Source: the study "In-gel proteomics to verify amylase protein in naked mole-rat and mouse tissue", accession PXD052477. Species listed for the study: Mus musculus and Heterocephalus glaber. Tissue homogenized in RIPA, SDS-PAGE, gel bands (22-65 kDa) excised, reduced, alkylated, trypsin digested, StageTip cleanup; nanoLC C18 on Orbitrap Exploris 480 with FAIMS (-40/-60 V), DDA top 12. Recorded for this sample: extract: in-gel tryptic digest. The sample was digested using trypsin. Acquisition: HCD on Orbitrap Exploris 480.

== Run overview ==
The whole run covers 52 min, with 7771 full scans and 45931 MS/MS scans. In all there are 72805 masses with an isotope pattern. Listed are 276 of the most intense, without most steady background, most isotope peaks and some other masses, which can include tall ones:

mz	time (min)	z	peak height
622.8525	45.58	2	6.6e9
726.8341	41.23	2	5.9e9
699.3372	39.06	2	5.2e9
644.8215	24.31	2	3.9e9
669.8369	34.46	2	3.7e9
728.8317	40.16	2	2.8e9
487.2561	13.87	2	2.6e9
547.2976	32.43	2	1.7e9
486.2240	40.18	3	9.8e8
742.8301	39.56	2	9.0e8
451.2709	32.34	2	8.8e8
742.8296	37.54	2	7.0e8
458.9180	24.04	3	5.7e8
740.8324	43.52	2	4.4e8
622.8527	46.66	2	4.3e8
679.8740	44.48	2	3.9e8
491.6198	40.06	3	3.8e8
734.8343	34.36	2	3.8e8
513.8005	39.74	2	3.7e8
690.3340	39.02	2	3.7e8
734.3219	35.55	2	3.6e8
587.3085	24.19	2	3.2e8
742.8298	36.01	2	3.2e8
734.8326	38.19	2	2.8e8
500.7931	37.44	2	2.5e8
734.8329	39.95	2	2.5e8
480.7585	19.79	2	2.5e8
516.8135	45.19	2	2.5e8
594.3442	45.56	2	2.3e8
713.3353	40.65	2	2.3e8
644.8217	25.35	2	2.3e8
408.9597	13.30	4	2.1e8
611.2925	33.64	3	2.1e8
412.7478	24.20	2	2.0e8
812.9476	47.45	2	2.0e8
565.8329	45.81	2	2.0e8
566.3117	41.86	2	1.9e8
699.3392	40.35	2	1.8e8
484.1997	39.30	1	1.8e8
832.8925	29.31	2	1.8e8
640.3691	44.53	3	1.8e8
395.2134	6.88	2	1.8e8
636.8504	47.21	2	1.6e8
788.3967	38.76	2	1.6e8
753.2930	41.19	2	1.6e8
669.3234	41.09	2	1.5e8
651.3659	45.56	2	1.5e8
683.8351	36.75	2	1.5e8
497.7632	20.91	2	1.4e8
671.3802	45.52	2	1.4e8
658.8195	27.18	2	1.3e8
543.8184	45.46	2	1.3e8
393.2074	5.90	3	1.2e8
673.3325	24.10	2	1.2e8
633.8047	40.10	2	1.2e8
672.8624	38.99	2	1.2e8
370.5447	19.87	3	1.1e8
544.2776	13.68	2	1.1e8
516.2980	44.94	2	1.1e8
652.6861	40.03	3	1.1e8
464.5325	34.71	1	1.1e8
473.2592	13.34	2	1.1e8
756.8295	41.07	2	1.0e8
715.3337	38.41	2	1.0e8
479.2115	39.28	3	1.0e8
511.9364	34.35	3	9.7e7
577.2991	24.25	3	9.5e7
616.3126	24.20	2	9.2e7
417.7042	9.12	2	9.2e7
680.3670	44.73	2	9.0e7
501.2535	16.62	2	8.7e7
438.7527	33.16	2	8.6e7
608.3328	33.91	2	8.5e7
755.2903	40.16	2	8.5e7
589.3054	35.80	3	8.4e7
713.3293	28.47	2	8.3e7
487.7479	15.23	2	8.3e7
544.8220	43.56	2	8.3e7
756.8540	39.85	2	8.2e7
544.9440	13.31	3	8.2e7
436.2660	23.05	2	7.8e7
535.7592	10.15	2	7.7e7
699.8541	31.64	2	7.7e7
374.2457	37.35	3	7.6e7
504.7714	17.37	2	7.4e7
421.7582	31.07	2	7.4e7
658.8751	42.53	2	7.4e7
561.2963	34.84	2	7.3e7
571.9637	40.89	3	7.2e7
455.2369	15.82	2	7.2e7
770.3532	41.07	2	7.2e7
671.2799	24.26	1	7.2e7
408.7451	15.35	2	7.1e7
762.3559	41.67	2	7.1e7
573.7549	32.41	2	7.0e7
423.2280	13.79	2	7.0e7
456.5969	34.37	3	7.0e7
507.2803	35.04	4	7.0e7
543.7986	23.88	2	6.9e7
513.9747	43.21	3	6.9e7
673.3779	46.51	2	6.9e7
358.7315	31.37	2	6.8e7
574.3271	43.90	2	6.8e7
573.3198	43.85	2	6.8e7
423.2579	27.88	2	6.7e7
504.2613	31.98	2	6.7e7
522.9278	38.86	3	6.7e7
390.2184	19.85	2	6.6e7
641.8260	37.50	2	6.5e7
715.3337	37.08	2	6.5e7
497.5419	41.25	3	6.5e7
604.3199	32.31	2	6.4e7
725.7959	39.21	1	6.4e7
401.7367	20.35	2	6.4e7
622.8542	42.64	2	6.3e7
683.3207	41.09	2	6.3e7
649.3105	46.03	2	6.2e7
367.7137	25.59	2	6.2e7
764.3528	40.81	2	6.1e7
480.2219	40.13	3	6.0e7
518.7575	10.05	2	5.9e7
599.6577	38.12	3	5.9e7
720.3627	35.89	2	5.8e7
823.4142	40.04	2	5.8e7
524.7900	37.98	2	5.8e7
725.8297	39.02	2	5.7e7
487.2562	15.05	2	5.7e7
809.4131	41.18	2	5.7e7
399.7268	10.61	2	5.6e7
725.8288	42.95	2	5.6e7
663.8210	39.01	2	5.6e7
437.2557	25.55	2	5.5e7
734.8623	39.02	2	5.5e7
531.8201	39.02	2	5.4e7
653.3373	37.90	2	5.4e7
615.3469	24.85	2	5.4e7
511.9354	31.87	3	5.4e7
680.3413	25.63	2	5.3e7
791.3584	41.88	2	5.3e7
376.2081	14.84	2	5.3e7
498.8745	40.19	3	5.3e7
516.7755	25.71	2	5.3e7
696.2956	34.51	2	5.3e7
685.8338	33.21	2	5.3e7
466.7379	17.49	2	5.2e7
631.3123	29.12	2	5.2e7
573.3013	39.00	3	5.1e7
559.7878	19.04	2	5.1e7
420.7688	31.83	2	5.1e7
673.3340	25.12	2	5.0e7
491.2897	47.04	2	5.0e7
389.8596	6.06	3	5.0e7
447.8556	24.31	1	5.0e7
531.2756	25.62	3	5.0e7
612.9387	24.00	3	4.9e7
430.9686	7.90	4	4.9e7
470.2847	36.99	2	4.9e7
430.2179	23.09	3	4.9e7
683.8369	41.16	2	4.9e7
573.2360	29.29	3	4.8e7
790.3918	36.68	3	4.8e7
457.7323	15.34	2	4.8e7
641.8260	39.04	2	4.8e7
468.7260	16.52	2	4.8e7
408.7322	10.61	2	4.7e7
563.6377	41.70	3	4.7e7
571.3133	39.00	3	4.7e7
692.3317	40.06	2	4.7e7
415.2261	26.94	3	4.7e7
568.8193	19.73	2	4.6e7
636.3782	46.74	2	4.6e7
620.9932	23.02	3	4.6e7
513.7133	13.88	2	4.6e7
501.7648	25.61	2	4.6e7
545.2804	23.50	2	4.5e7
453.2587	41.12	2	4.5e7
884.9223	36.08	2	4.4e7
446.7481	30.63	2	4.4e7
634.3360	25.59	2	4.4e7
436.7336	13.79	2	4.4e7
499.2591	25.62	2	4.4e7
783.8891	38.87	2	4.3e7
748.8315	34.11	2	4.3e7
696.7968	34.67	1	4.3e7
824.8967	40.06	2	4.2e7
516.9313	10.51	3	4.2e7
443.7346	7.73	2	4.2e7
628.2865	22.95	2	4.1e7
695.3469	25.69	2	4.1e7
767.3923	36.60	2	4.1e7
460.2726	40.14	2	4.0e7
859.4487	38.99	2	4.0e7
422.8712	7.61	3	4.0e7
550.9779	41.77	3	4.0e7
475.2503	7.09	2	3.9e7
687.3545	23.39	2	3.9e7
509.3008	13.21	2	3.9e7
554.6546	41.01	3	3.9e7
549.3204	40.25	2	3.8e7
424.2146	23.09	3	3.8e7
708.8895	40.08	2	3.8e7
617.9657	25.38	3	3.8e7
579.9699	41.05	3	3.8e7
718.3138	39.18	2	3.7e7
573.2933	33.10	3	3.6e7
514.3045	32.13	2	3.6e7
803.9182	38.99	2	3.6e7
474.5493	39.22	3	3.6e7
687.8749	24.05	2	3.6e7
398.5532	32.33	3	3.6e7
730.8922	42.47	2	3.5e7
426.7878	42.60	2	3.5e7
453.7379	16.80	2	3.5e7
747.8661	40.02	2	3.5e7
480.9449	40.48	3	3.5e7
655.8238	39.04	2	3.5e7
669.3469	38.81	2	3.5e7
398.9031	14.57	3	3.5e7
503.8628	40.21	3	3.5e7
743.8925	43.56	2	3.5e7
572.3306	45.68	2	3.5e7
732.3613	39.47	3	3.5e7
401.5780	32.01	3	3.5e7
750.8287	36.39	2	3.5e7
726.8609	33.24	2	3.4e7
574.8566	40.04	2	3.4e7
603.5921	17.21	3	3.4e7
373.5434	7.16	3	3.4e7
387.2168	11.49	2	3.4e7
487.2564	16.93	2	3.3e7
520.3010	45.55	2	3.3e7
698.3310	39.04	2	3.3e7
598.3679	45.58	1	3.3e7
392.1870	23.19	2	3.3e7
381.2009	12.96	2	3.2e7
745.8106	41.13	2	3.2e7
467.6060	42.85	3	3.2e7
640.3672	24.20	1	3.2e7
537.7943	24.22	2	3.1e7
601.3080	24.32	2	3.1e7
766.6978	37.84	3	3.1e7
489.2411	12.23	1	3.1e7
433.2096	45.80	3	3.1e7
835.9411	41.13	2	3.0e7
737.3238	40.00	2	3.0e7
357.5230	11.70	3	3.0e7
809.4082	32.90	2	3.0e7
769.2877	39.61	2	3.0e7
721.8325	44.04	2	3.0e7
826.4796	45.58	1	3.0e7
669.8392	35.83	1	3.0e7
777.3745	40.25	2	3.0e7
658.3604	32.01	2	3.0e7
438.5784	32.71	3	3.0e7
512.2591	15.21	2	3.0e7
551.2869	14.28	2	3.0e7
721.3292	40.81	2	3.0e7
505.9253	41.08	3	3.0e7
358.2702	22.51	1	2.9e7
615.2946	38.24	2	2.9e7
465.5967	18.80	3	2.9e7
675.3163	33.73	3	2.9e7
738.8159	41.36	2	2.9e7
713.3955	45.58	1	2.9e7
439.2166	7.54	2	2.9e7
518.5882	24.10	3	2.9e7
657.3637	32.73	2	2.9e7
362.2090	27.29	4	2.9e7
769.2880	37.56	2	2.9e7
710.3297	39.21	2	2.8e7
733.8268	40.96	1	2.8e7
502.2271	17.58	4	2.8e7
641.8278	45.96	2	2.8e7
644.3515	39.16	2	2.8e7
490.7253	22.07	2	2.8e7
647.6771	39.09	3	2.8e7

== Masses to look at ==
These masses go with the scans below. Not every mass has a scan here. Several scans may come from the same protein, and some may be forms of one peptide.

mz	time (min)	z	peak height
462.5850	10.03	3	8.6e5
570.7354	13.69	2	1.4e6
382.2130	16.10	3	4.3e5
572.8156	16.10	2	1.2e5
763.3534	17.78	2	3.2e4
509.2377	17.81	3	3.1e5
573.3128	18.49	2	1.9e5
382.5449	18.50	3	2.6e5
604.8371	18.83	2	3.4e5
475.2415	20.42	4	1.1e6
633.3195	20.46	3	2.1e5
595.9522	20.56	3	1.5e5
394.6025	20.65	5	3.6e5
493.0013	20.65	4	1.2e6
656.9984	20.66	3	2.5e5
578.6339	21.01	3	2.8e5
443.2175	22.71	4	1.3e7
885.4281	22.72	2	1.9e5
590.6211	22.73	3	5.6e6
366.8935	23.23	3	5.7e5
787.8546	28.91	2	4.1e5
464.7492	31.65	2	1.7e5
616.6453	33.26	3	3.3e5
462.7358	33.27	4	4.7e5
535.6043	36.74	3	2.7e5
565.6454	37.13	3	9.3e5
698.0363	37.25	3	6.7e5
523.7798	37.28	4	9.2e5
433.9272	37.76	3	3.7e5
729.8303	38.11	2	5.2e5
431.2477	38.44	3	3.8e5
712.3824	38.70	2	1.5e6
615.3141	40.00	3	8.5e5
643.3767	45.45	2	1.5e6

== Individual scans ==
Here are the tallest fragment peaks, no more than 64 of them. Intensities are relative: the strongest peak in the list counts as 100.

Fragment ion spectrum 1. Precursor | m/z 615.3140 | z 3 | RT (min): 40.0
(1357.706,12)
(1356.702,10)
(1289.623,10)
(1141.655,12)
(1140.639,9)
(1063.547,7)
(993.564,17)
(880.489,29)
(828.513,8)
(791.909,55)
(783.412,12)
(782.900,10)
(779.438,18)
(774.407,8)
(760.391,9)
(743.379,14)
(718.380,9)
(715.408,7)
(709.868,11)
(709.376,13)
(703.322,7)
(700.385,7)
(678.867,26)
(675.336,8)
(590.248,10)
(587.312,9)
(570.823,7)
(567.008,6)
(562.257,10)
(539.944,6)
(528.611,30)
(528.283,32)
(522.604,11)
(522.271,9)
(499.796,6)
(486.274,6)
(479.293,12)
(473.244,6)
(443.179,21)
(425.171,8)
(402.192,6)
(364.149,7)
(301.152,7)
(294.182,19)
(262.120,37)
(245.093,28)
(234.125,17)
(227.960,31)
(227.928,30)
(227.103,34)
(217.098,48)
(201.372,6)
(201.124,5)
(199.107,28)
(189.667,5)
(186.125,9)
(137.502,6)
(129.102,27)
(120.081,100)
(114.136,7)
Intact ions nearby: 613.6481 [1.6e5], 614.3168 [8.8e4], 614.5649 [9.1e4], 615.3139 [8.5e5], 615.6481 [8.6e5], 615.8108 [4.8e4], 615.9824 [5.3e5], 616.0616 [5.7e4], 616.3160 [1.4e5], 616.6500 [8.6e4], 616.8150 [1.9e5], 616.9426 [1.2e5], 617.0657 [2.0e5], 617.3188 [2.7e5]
Matched peaks: -
Proposed sequence: none found

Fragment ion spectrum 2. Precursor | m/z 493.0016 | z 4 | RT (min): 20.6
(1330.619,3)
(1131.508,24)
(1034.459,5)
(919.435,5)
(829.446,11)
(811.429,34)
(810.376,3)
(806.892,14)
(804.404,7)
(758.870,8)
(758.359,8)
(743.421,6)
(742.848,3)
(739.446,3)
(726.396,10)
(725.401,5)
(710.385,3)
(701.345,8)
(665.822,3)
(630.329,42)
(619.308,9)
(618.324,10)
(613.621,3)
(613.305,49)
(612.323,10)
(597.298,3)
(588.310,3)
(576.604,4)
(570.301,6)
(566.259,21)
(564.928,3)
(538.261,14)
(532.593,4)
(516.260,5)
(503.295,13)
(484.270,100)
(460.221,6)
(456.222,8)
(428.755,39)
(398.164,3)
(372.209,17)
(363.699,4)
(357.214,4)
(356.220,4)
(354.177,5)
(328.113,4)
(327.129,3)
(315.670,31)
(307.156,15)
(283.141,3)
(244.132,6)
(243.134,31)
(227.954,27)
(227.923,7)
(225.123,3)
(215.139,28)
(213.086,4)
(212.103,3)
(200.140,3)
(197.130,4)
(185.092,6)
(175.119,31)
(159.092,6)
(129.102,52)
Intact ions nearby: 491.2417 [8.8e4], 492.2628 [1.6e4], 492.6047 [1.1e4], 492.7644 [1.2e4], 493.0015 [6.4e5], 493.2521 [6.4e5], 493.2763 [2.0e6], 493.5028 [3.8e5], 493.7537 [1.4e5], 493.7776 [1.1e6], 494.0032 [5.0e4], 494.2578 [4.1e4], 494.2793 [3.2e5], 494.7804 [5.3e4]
Matched peaks: y1-H2O+ at 129.10, W immonium at 159.09, y2-H2O+ at 200.14, PNA internal at 283.14, DPN internal at 327.13, PDD internal at 328.11, PNAA internal at 354.18, b3+ at 357.21, y7++ at 460.22, y4+ at 503.30, y14+++ at 538.26, y9++ at 566.26, y15+++ at 576.60, y5+ at 618.32, y16+++ at 619.31, y11++ at 665.82, y12++ at 701.35, b7+ at 710.39, y13++ at 758.36, y6+ at 804.40, y14++ at 806.89, y7+ at 919.44, y8+ at 1034.46, y9+ at 1131.51
Proposed sequence: IKDPNAAKPDDWDERAK, confident, 99%
Protein: Calreticulin (CALR, A0A0N8ESM3, Heterocephalus glaber)

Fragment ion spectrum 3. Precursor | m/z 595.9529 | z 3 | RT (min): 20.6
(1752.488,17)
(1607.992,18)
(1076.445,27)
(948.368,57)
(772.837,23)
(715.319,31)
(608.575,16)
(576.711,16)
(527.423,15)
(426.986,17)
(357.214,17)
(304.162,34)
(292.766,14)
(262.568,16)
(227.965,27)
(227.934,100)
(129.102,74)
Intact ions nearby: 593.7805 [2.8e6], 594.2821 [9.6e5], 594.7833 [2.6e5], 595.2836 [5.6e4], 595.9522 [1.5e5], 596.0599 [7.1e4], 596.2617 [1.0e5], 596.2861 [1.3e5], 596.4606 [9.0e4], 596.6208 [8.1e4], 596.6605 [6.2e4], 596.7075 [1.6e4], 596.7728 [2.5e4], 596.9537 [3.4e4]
Matched peaks: y2+ at 304.16, b3+ at 357.21, y12++ at 715.32, y13++ at 772.84, y7+ at 948.37
Proposed sequence: IKDPNAAKPDDW(ox)DER, unlikely, 35%; alternatively none of these, likely, 65%
Protein: Calreticulin (CALR, A0A0N8ESM3, Heterocephalus glaber), if the peptide is right

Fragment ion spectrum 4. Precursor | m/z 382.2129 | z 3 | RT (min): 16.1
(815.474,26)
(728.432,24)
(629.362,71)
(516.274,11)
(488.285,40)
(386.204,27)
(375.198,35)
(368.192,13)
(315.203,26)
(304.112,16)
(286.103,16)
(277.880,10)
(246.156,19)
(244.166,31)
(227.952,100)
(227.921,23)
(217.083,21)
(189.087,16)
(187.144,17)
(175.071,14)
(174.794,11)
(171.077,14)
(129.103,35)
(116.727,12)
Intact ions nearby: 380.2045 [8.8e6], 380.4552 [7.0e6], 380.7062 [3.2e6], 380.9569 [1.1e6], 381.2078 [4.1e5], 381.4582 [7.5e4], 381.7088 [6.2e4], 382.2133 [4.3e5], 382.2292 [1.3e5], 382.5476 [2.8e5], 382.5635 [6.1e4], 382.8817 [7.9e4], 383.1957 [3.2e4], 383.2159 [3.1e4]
Matched peaks: y1-H2O+ at 129.10, a2+ at 187.14, y2+ at 244.17, TDS-H2O internal at 286.10, TDS internal at 304.11, y3+ at 315.20, GEKA internal at 386.20, b5+ at 516.27, y6+ at 629.36, y7+ at 728.43, y8+ at 815.47
Proposed sequence: LTDSVGEKAPK, confident, 99%
Protein: UBX domain-containing protein 6 (UBXN6, A0A0P6JDP2, Heterocephalus glaber)

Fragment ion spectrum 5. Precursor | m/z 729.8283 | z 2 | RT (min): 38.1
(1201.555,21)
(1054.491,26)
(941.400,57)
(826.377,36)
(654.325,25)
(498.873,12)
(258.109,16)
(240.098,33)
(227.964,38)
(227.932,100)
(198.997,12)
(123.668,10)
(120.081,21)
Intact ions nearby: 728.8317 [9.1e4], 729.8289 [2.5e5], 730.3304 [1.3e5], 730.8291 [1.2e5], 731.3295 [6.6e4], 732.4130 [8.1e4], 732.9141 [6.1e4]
Matched peaks: F immonium at 120.08, b2-H2O+ at 240.10, b2+ at 258.11, y5+ at 654.33, y7+ at 826.38, y8+ at 941.40, y9+ at 1054.49, y10+ at 1201.56
Proposed sequence: EQFLDGDTW(kyn)TSR, unlikely, 35%; alternatively none of these, likely, 65%
Protein: Calreticulin (CALR, A0A0N8ESM3, Heterocephalus glaber), if the peptide is right

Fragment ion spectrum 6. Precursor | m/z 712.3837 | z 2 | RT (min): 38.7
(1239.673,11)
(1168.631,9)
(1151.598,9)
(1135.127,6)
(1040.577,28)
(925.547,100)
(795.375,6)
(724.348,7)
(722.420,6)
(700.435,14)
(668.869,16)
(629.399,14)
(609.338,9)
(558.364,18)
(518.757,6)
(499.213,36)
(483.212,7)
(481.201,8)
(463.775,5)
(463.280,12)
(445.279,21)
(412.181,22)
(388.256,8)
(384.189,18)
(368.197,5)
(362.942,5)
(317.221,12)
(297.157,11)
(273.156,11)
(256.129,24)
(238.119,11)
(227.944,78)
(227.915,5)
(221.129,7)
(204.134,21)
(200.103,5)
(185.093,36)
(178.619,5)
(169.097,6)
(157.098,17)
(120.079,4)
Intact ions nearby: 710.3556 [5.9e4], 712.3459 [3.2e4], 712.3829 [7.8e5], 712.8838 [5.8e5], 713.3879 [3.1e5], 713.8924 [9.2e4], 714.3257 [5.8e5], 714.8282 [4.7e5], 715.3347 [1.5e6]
Matched peaks: a2+ at 157.10, PA internal at 169.10, b2+ at 185.09, AQ internal at 200.10, y2+ at 204.13, b3-H2O+ at 238.12, b3+ at 256.13, PAQ internal at 297.16, y3+ at 317.22, PQAA internal at 368.20, b4+ at 384.19, y4+ at 388.26, PAQD internal at 412.18, y5+ at 445.28, y10++ at 463.28, b5-H2O+ at 481.20, b5+ at 499.21, y6+ at 558.36, y7+ at 629.40, y14++ at 668.87, y8+ at 700.44, b8+ at 795.38, y10+ at 925.55, y11+ at 1040.58, y12-NH3+ at 1151.60, y12+ at 1168.63, y13+ at 1239.67
Proposed sequence: SPAQDPQAALGALGK, confident, 99%
Protein: Valine--tRNA ligase (Vars, A0AAX6T0K1, Heterocephalus glaber)

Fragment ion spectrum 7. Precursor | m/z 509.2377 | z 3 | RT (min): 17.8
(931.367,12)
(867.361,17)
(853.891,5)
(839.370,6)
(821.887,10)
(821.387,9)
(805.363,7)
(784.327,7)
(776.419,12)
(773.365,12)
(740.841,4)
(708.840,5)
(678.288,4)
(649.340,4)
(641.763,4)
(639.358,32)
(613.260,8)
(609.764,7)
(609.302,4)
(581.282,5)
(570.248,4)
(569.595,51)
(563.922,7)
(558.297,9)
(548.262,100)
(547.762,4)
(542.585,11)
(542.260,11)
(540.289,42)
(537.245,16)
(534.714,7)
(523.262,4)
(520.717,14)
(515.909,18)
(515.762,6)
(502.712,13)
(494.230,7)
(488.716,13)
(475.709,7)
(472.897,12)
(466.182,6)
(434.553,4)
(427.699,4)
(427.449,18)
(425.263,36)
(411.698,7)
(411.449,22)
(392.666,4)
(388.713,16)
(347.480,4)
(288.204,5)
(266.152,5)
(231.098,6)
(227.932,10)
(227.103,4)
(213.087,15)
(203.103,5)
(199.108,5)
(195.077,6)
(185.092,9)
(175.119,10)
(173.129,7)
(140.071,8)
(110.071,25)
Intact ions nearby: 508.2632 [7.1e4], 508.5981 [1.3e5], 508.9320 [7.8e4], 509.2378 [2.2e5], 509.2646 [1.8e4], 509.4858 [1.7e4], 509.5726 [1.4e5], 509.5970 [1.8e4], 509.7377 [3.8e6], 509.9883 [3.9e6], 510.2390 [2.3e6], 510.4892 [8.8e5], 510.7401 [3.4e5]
Matched peaks: y1+ at 175.12, b2-NH3+ at 227.10, y8-H2O++ at 475.71, b10++ at 502.71, b6+ at 558.30, y5+ at 609.30, y7+ at 821.39
Proposed sequence: KDVSGAM(ox)PDSYSPR, probable, 90%
Protein: Valine--tRNA ligase (Vars, A0AAX6T0K1, Heterocephalus glaber)

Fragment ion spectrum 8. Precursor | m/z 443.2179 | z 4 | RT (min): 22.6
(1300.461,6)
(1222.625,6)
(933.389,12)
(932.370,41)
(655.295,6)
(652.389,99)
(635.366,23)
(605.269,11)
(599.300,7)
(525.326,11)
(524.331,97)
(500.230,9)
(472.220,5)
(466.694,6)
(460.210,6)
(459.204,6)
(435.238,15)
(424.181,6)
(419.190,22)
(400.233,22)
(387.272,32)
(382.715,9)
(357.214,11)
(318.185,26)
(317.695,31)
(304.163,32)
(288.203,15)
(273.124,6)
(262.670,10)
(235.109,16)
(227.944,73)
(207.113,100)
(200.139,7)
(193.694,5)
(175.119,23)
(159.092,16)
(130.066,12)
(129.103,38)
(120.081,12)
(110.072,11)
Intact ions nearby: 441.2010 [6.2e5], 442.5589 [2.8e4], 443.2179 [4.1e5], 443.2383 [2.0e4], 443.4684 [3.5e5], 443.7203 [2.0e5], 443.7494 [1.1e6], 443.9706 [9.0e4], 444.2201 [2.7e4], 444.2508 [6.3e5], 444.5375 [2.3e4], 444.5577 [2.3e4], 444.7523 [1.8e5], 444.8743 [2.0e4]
Compared with scan 2, this peptide measures about 199.13 Da lighter. Recurring here: scan 2's b3+. Moved by the same mass, divided by the ion's charge: scan 2's y4+ to 304.16 (y2+ here), y5+ to 419.19 (y3+ here), y6+ to 605.27 (y4+ here), y9+ to 932.37 (y7+ here), y9++ to 466.69 (y7++ here).
Matched peaks: W immonium at 159.09, y1+ at 175.12, y2+ at 304.16, b3+ at 357.21, y3+ at 419.19, y7++ at 466.69, y4+ at 605.27, y7+ at 932.37
Proposed sequence: IKDPNAAKPDDWDER, probable, 90%
Protein: Calreticulin (CALR, A0A0N8ESM3, Heterocephalus glaber)

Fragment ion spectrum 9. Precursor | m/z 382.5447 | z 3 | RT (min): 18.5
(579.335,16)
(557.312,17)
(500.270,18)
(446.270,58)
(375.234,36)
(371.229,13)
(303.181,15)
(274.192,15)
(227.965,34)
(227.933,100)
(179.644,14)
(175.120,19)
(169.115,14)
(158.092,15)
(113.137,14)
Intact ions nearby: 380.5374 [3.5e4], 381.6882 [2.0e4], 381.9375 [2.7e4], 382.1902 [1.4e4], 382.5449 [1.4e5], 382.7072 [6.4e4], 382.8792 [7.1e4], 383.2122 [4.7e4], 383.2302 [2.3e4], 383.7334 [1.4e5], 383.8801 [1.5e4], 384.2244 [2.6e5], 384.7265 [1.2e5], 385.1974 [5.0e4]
Matched peaks: y1-NH3+ at 158.09, y1+ at 175.12, y2+ at 274.19, b3+ at 371.23, y3+ at 375.23, y4+ at 446.27, b4+ at 500.27, y5-H2O+ at 557.31
Proposed sequence: KELEAEATVR, confident, 99%
Protein: UBX domain-containing protein 6 (UBXN6, A0A0P6JDP2, Heterocephalus glaber)

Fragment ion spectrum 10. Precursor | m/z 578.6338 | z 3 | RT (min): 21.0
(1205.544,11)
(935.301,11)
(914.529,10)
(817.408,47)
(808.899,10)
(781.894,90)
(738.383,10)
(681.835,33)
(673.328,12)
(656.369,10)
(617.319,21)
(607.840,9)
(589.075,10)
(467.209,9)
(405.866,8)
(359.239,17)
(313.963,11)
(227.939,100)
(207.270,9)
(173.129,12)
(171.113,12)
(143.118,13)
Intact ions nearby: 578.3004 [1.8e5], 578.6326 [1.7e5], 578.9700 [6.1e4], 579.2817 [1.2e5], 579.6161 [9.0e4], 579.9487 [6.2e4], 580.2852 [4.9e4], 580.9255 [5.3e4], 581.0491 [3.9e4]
Matched peaks: a2+ at 143.12, b2+ at 171.11, y3+ at 359.24, y11++ at 617.32, y12-NH3++ at 673.33, y12++ at 681.84, y13++ at 738.38, y14++ at 781.89, y15-NH3++ at 808.90, y15++ at 817.41
Proposed sequence: VASLESSGDREKDLAR selected as M+1, probable, 90%
Protein: Splicing factor 3B subunit 2 (SF3B2, A0A0P6IXI2, Heterocephalus glaber)

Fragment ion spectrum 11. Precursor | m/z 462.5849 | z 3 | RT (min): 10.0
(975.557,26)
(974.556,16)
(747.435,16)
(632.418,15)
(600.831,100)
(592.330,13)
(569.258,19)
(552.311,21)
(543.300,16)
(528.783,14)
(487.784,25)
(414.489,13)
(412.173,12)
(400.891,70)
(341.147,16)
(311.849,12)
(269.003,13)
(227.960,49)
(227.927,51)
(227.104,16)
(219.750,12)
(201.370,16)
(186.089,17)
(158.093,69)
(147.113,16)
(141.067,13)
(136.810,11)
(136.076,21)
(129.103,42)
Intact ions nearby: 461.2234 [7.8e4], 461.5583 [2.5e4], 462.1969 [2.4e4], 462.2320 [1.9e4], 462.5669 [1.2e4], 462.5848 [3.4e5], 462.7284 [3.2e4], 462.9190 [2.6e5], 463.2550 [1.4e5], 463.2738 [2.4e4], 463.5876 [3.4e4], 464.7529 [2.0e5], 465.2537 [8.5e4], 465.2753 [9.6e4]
Matched peaks: y1-H2O+ at 129.10, y1+ at 147.11, a2+ at 158.09, b2+ at 186.09, PE internal at 227.10, PEN internal at 341.15, y10+++ at 400.89, y8++ at 487.78, y9-H2O++ at 543.30, y9++ at 552.31, PENLD internal at 569.26, y10-NH3++ at 592.33, y10++ at 600.83, y5+ at 632.42, y6+ at 747.44, y8+ at 974.56
Proposed sequence: NAPENLDKQTKK, confident, 99%
Protein: Complex I assembly factor ACAD9, mitochondrial (Acad9, G5AN73, Heterocephalus glaber)

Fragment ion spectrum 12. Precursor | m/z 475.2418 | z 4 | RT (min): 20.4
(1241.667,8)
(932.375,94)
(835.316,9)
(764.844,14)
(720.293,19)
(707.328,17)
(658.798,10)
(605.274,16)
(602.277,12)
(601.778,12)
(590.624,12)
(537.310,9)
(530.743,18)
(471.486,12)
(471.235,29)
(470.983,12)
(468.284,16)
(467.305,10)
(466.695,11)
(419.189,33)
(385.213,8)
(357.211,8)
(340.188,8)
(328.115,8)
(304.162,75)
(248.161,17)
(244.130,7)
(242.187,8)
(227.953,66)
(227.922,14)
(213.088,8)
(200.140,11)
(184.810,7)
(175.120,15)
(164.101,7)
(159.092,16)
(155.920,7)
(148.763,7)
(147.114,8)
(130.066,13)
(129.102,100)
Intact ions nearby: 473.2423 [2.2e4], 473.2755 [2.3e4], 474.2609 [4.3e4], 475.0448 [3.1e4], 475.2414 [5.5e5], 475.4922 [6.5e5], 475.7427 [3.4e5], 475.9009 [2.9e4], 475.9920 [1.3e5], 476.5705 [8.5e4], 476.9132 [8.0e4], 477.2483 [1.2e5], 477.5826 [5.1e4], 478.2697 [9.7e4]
Against scan 8, the neutral mass is about 128.10 Da heavier. Shared peaks include scan 8's y1+, y2+, y3+, y4+, y7+ and y7++.
Matched peaks: W immonium at 159.09, y1+ at 175.12, AK internal at 200.14, DP internal at 213.09, b2+ at 242.19, KD internal at 244.13, y2+ at 304.16, PDD internal at 328.12, b6-NH3++ at 340.19, y3+ at 419.19, y7++ at 466.70, b4-H2O+ at 467.31, b4-NH3+ at 468.28, p-NH3++++ at 470.98, y8++ at 530.74, y15+++ at 590.62, y10++ at 601.78, y10++ M+1 at 602.28, y4+ at 605.27, y11++ at 658.80, y12++ at 707.33, y5+ at 720.29, y13++ at 764.84, y6+ at 835.32, y7+ at 932.38
Proposed sequence: KIKDPNAAKPDDWDER, confident, 99%
Protein: Calreticulin (CALR, A0A0N8ESM3, Heterocephalus glaber)

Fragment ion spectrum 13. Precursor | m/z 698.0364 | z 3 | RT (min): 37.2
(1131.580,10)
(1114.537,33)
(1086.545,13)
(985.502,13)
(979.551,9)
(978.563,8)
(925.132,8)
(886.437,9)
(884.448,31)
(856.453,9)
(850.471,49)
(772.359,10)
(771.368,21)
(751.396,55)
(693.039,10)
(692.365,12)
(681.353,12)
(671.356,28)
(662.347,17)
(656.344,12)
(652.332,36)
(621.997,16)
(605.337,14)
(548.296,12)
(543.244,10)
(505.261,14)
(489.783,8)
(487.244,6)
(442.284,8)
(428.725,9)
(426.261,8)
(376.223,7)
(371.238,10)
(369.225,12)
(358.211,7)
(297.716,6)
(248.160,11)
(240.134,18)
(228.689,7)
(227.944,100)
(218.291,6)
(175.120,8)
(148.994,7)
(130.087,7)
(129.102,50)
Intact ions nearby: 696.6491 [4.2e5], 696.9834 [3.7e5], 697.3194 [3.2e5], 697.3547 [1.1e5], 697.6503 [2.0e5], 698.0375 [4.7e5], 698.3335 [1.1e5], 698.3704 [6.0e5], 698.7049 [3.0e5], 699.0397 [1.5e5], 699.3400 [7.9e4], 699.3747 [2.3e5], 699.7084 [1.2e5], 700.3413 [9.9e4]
Matched peaks: y1-H2O+ at 129.10, y1-NH3+ at 130.09, y2+ at 248.16, y3-H2O+ at 358.21, y3+ at 376.22, y4-H2O+ at 487.24, y8++ at 489.78, y4+ at 505.26, y16+++ at 622.00, y5+ at 652.33, b12-H2O++ at 662.35, b12++ at 671.36, p-NH3+++ at 692.37, y6+ at 751.40, b7+ at 771.37, y7+ at 850.47, a8+ at 856.45, b8+ at 884.45, y8+ at 978.56, b9+ at 985.50, a10+ at 1086.55, b10+ at 1114.54
Proposed sequence: LDEREAGITEKVVFEQTK, confident, 99%
Protein: Triosephosphate isomerase (Tpi1, P17751, Mus musculus)

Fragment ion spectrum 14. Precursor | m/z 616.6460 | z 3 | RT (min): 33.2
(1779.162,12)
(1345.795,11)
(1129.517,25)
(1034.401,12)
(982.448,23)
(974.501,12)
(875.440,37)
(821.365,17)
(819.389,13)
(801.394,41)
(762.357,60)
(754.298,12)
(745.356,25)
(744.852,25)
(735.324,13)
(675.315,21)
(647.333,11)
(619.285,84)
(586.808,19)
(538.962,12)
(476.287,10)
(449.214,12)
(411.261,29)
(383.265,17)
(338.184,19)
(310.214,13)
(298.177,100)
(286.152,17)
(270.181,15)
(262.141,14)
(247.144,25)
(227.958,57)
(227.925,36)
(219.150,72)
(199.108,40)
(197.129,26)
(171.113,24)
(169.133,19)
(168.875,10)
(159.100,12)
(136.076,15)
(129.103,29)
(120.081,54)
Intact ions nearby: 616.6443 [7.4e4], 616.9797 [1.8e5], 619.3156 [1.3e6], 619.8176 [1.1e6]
Matched peaks: F immonium at 120.08, y1-H2O+ at 129.10, Y immonium at 136.08, a2+ at 219.15, b2+ at 247.14, y2+ at 262.14, y5+ at 647.33, y13++ at 744.85, y13++ M+1 at 745.36, y6+ at 762.36, y14++ at 801.39, y7+ at 819.39, y8+ at 982.45, y9+ at 1129.52
Proposed sequence: FVLSSGKFYGDQEKDK, confident, 99%
Protein: Calreticulin (CALR, A0A0N8ESM3, Heterocephalus glaber)

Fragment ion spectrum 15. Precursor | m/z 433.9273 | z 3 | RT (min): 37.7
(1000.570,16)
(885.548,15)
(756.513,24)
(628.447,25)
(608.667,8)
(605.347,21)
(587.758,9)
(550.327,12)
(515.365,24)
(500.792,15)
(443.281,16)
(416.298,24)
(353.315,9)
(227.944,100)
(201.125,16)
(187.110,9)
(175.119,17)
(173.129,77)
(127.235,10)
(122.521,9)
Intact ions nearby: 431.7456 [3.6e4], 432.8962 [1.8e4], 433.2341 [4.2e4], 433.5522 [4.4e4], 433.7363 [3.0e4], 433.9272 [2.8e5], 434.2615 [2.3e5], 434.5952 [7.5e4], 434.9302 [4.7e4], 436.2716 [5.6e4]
Matched peaks: a2+ at 173.13, y1+ at 175.12, b2+ at 201.13, y3+ at 416.30, y7++ at 443.28, y8++ at 500.79, y4+ at 515.37, y9++ at 550.33, y5+ at 628.45, y6+ at 756.51, y7+ at 885.55, y8+ at 1000.57
Proposed sequence: SIVDEQLVLKR, confident, 99%
Protein: Complex I assembly factor ACAD9, mitochondrial (Acad9, G5AN73, Heterocephalus glaber)

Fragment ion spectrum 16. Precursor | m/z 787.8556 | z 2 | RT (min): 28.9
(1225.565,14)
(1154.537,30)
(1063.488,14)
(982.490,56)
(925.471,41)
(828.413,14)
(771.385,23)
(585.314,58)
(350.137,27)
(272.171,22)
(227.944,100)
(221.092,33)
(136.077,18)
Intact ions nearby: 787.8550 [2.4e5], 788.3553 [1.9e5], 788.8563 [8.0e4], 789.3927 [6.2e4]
Matched peaks: Y immonium at 136.08, b2+ at 221.09, y2+ at 272.17, b3+ at 350.14, y6+ at 585.31, y7+ at 771.39, y8+ at 828.41, y9+ at 925.47, y10+ at 982.49, y12+ at 1154.54, y13+ at 1225.57
Proposed sequence: YGEAGDGPGWGGAQPR, confident, 99%
Protein: Valine--tRNA ligase (Vars, A0AAX6T0K1, Heterocephalus glaber)

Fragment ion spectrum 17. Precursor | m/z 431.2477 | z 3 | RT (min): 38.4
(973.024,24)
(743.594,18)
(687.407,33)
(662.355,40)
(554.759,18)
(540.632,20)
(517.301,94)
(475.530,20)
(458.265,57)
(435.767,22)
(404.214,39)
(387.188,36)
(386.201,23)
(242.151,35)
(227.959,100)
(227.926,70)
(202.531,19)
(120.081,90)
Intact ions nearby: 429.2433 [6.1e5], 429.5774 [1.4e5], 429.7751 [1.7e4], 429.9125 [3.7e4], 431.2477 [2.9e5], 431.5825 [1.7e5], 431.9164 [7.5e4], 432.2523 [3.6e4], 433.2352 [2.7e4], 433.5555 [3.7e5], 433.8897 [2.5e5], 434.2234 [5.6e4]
Matched peaks: F immonium at 120.08, IQ internal at 242.15, y3-NH3+ at 387.19, y3+ at 404.21, b4+ at 458.27, y4+ at 517.30, b6+ at 662.36, y6+ at 687.41
Proposed sequence: KLSEFGLIQEK, confident, 99%
Protein: Complex I assembly factor ACAD9, mitochondrial (Acad9, G5AN73, Heterocephalus glaber)

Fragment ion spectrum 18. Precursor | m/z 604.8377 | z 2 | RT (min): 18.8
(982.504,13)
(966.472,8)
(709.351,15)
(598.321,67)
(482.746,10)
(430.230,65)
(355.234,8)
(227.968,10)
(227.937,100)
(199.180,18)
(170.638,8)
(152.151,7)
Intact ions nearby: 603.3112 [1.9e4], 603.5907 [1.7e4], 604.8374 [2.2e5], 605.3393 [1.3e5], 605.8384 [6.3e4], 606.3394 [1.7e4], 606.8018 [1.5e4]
Matched peaks: a2+ at 199.18, b3+ at 355.23, y4+ at 430.23, y9-H2O++ at 482.75, y6+ at 598.32, y7-NH3+ at 709.35, y9+ at 982.50
Proposed sequence: ILQQQPAPGEK, probable, 90%
Protein: Valine--tRNA ligase (Vars, A0AAX6T0K1, Heterocephalus glaber)

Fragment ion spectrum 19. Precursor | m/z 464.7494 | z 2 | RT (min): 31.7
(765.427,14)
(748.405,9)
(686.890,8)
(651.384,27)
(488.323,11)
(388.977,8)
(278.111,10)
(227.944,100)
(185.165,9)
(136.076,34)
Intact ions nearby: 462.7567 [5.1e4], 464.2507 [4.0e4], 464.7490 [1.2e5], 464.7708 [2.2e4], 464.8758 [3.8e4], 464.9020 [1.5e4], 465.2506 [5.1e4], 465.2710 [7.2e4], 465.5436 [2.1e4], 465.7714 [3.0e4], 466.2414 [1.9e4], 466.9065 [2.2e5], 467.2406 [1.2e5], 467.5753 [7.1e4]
Matched peaks: Y immonium at 136.08, b2+ at 278.11, y4+ at 488.32, y5+ at 651.38, y6-NH3+ at 748.41, y6+ at 765.43
Proposed sequence: YNYTVLR, confident, 98%
Protein: UBX domain-containing protein 6 (UBXN6, A0A0P6JDP2, Heterocephalus glaber)

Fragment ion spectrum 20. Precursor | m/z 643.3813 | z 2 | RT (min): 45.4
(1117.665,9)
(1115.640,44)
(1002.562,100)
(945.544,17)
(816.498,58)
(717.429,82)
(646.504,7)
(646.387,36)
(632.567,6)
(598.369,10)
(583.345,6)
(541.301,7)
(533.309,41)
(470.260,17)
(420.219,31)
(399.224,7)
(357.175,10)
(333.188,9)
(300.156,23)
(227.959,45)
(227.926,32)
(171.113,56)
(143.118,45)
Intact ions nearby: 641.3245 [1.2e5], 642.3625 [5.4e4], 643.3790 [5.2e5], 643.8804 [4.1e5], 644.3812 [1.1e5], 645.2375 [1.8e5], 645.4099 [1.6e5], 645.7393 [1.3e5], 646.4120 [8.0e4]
Matched peaks: a2+ at 143.12, b2+ at 171.11, LGE internal at 300.16, y3+ at 333.19, GEVA internal at 357.18, VLGE internal at 399.22, y4+ at 420.22, b5+ at 470.26, y5+ at 533.31, y6+ at 646.39, y7+ at 717.43, y8+ at 816.50, y9+ at 945.54, y10+ at 1002.56, y11+ at 1115.64
Proposed sequence: AVLGEVALLSGTR, confident, 99%
Protein: Valine--tRNA ligase (Vars, A0AAX6T0K1, Heterocephalus glaber)

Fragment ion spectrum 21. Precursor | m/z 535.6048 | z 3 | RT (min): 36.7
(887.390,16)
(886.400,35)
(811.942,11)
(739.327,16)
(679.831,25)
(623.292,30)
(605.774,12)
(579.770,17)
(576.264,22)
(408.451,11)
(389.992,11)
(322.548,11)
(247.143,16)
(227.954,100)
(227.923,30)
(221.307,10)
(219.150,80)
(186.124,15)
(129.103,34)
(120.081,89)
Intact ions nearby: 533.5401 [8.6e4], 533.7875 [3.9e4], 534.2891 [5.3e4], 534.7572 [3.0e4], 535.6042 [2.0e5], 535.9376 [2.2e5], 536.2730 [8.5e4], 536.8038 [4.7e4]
Relative to scan 14, this peptide measures about 243.12 Da lighter. The peaks in common include scan 14's b2+. Shifted by that mass, divided by the ion's charge: that scan's y7+ to 576.26 (y5+ here), y8+ to 739.33 (y6+ here), y9+ to 886.40 (y7+ here), y13++ to 623.29 (y11++ here), y14++ to 679.83 (y12++ here).
Matched peaks: F immonium at 120.08, y1-H2O+ at 129.10, GK internal at 186.12, a2+ at 219.15, b2+ at 247.14, y5+ at 576.26, y10++ at 579.77, y11++ at 623.29, y12++ at 679.83, y6+ at 739.33, y7+ at 886.40
Proposed sequence: FVLSSGKFYGDQEK, probable, 90%
Protein: Calreticulin (CALR, A0A0N8ESM3, Heterocephalus glaber)

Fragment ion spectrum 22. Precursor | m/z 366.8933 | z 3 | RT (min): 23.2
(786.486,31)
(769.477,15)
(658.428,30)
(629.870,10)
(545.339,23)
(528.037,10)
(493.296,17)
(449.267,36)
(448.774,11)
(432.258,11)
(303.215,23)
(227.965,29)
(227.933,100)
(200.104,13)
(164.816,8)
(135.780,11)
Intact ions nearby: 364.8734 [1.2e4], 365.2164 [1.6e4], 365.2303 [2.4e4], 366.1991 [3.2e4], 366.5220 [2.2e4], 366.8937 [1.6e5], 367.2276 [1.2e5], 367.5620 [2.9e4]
Matched peaks: AQ internal at 200.10, y2+ at 303.22, y3+ at 432.26, y7-H2O++ at 448.77, y7-NH3++ at 449.27, y8++ at 493.30, y4+ at 545.34, y5+ at 658.43, y6+ at 786.49
Proposed sequence: IAQQILEKR, confident, 99%
Protein: Complex I assembly factor ACAD9, mitochondrial (Acad9, G5AN73, Heterocephalus glaber)

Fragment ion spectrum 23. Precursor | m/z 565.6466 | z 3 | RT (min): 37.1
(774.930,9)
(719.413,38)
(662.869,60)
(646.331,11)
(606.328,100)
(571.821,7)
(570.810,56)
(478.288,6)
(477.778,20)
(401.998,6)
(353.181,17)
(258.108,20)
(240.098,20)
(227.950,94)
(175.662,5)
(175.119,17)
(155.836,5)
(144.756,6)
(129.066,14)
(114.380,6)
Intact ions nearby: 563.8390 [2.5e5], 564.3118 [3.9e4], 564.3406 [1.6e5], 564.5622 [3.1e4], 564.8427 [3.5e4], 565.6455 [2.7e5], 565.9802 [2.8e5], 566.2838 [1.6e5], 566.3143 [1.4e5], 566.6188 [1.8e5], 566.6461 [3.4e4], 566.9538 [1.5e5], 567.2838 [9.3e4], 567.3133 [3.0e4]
Matched peaks: AG internal at 129.07, y1+ at 175.12, b2-H2O+ at 240.10, b2+ at 258.11, b3-H2O+ at 353.18, y8++ at 477.78, y10++ at 570.81, y11++ at 606.33, y12++ at 662.87, y13++ at 719.41, y14-NH3++ at 774.93
Proposed sequence: EQLLAGEPVRAQLDR, probable, 90%
Protein: UBX domain-containing protein 6 (UBXN6, A0A0P6JDP2, Heterocephalus glaber)

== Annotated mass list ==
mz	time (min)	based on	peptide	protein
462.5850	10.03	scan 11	NAPENLDKQTKK	Acad9
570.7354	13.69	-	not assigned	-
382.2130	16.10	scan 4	LTDSVGEKAPK	UBXN6
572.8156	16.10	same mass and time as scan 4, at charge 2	LTDSVGEKAPK	UBXN6
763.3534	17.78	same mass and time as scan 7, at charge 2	KDVSGAM(ox)PDSYSPR	Vars
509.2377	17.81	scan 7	KDVSGAM(ox)PDSYSPR	Vars
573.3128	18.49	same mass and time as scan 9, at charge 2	KELEAEATVR	UBXN6
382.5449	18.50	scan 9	KELEAEATVR	UBXN6
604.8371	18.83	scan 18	ILQQQPAPGEK	Vars
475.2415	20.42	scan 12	KIKDPNAAKPDDWDER	CALR
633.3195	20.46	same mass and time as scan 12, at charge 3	KIKDPNAAKPDDWDER	CALR
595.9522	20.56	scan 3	IKDPNAAKPDDW(ox)DER (only a guess)	CALR, if the peptide is right
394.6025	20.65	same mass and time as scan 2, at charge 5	IKDPNAAKPDDWDERAK	CALR
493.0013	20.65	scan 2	IKDPNAAKPDDWDERAK	CALR
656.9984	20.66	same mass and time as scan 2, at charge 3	IKDPNAAKPDDWDERAK	CALR
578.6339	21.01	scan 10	VASLESSGDREKDLAR selected as M+1	SF3B2
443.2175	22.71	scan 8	IKDPNAAKPDDWDER	CALR
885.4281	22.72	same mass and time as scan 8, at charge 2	IKDPNAAKPDDWDER	CALR
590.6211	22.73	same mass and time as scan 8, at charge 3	IKDPNAAKPDDWDER	CALR
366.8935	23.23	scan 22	IAQQILEKR	Acad9
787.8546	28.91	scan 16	YGEAGDGPGWGGAQPR	Vars
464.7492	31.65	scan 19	YNYTVLR	UBXN6
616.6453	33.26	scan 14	FVLSSGKFYGDQEKDK	CALR
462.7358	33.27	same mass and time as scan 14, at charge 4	FVLSSGKFYGDQEKDK	CALR
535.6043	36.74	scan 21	FVLSSGKFYGDQEK	CALR
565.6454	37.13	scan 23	EQLLAGEPVRAQLDR	UBXN6
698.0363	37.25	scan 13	LDEREAGITEKVVFEQTK	Tpi1
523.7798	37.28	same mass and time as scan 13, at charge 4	LDEREAGITEKVVFEQTK	Tpi1
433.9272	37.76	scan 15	SIVDEQLVLKR	Acad9
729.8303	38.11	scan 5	EQFLDGDTW(kyn)TSR (only a guess)	CALR, if the peptide is right
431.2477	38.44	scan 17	KLSEFGLIQEK	Acad9
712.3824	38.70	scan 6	SPAQDPQAALGALGK	Vars
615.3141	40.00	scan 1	not assigned	-
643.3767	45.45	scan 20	AVLGEVALLSGTR	Vars

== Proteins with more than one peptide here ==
- Scans 2, 8, 12, 14 and 21: 5 peptides of Calreticulin (CALR, A0A0N8ESM3, Heterocephalus glaber). These scans cover residues 49-64 and 207-224 of its 417 residues. Scans 3 and 5 may belong here too.
- Scans 4, 9, 19 and 23: 4 peptides of UBX domain-containing protein 6 (UBXN6, A0A0P6JDP2, Heterocephalus glaber). These scans cover residues 23-33, 85-94, 258-272 and 334-340 of its 442 residues.
- Scans 6, 7, 16, 18 and 20: 5 peptides of Valine--tRNA ligase (Vars, A0AAX6T0K1, Heterocephalus glaber). These scans cover residues 24-39, 123-137, 202-214, 253-263 and 290-303 of its 1264 residues.
- Scans 11, 15, 17 and 22: 4 peptides of Complex I assembly factor ACAD9, mitochondrial (Acad9, G5AN73, Heterocephalus glaber). These scans cover residues 336-346, 523-533 and 590-610 of its 622 residues.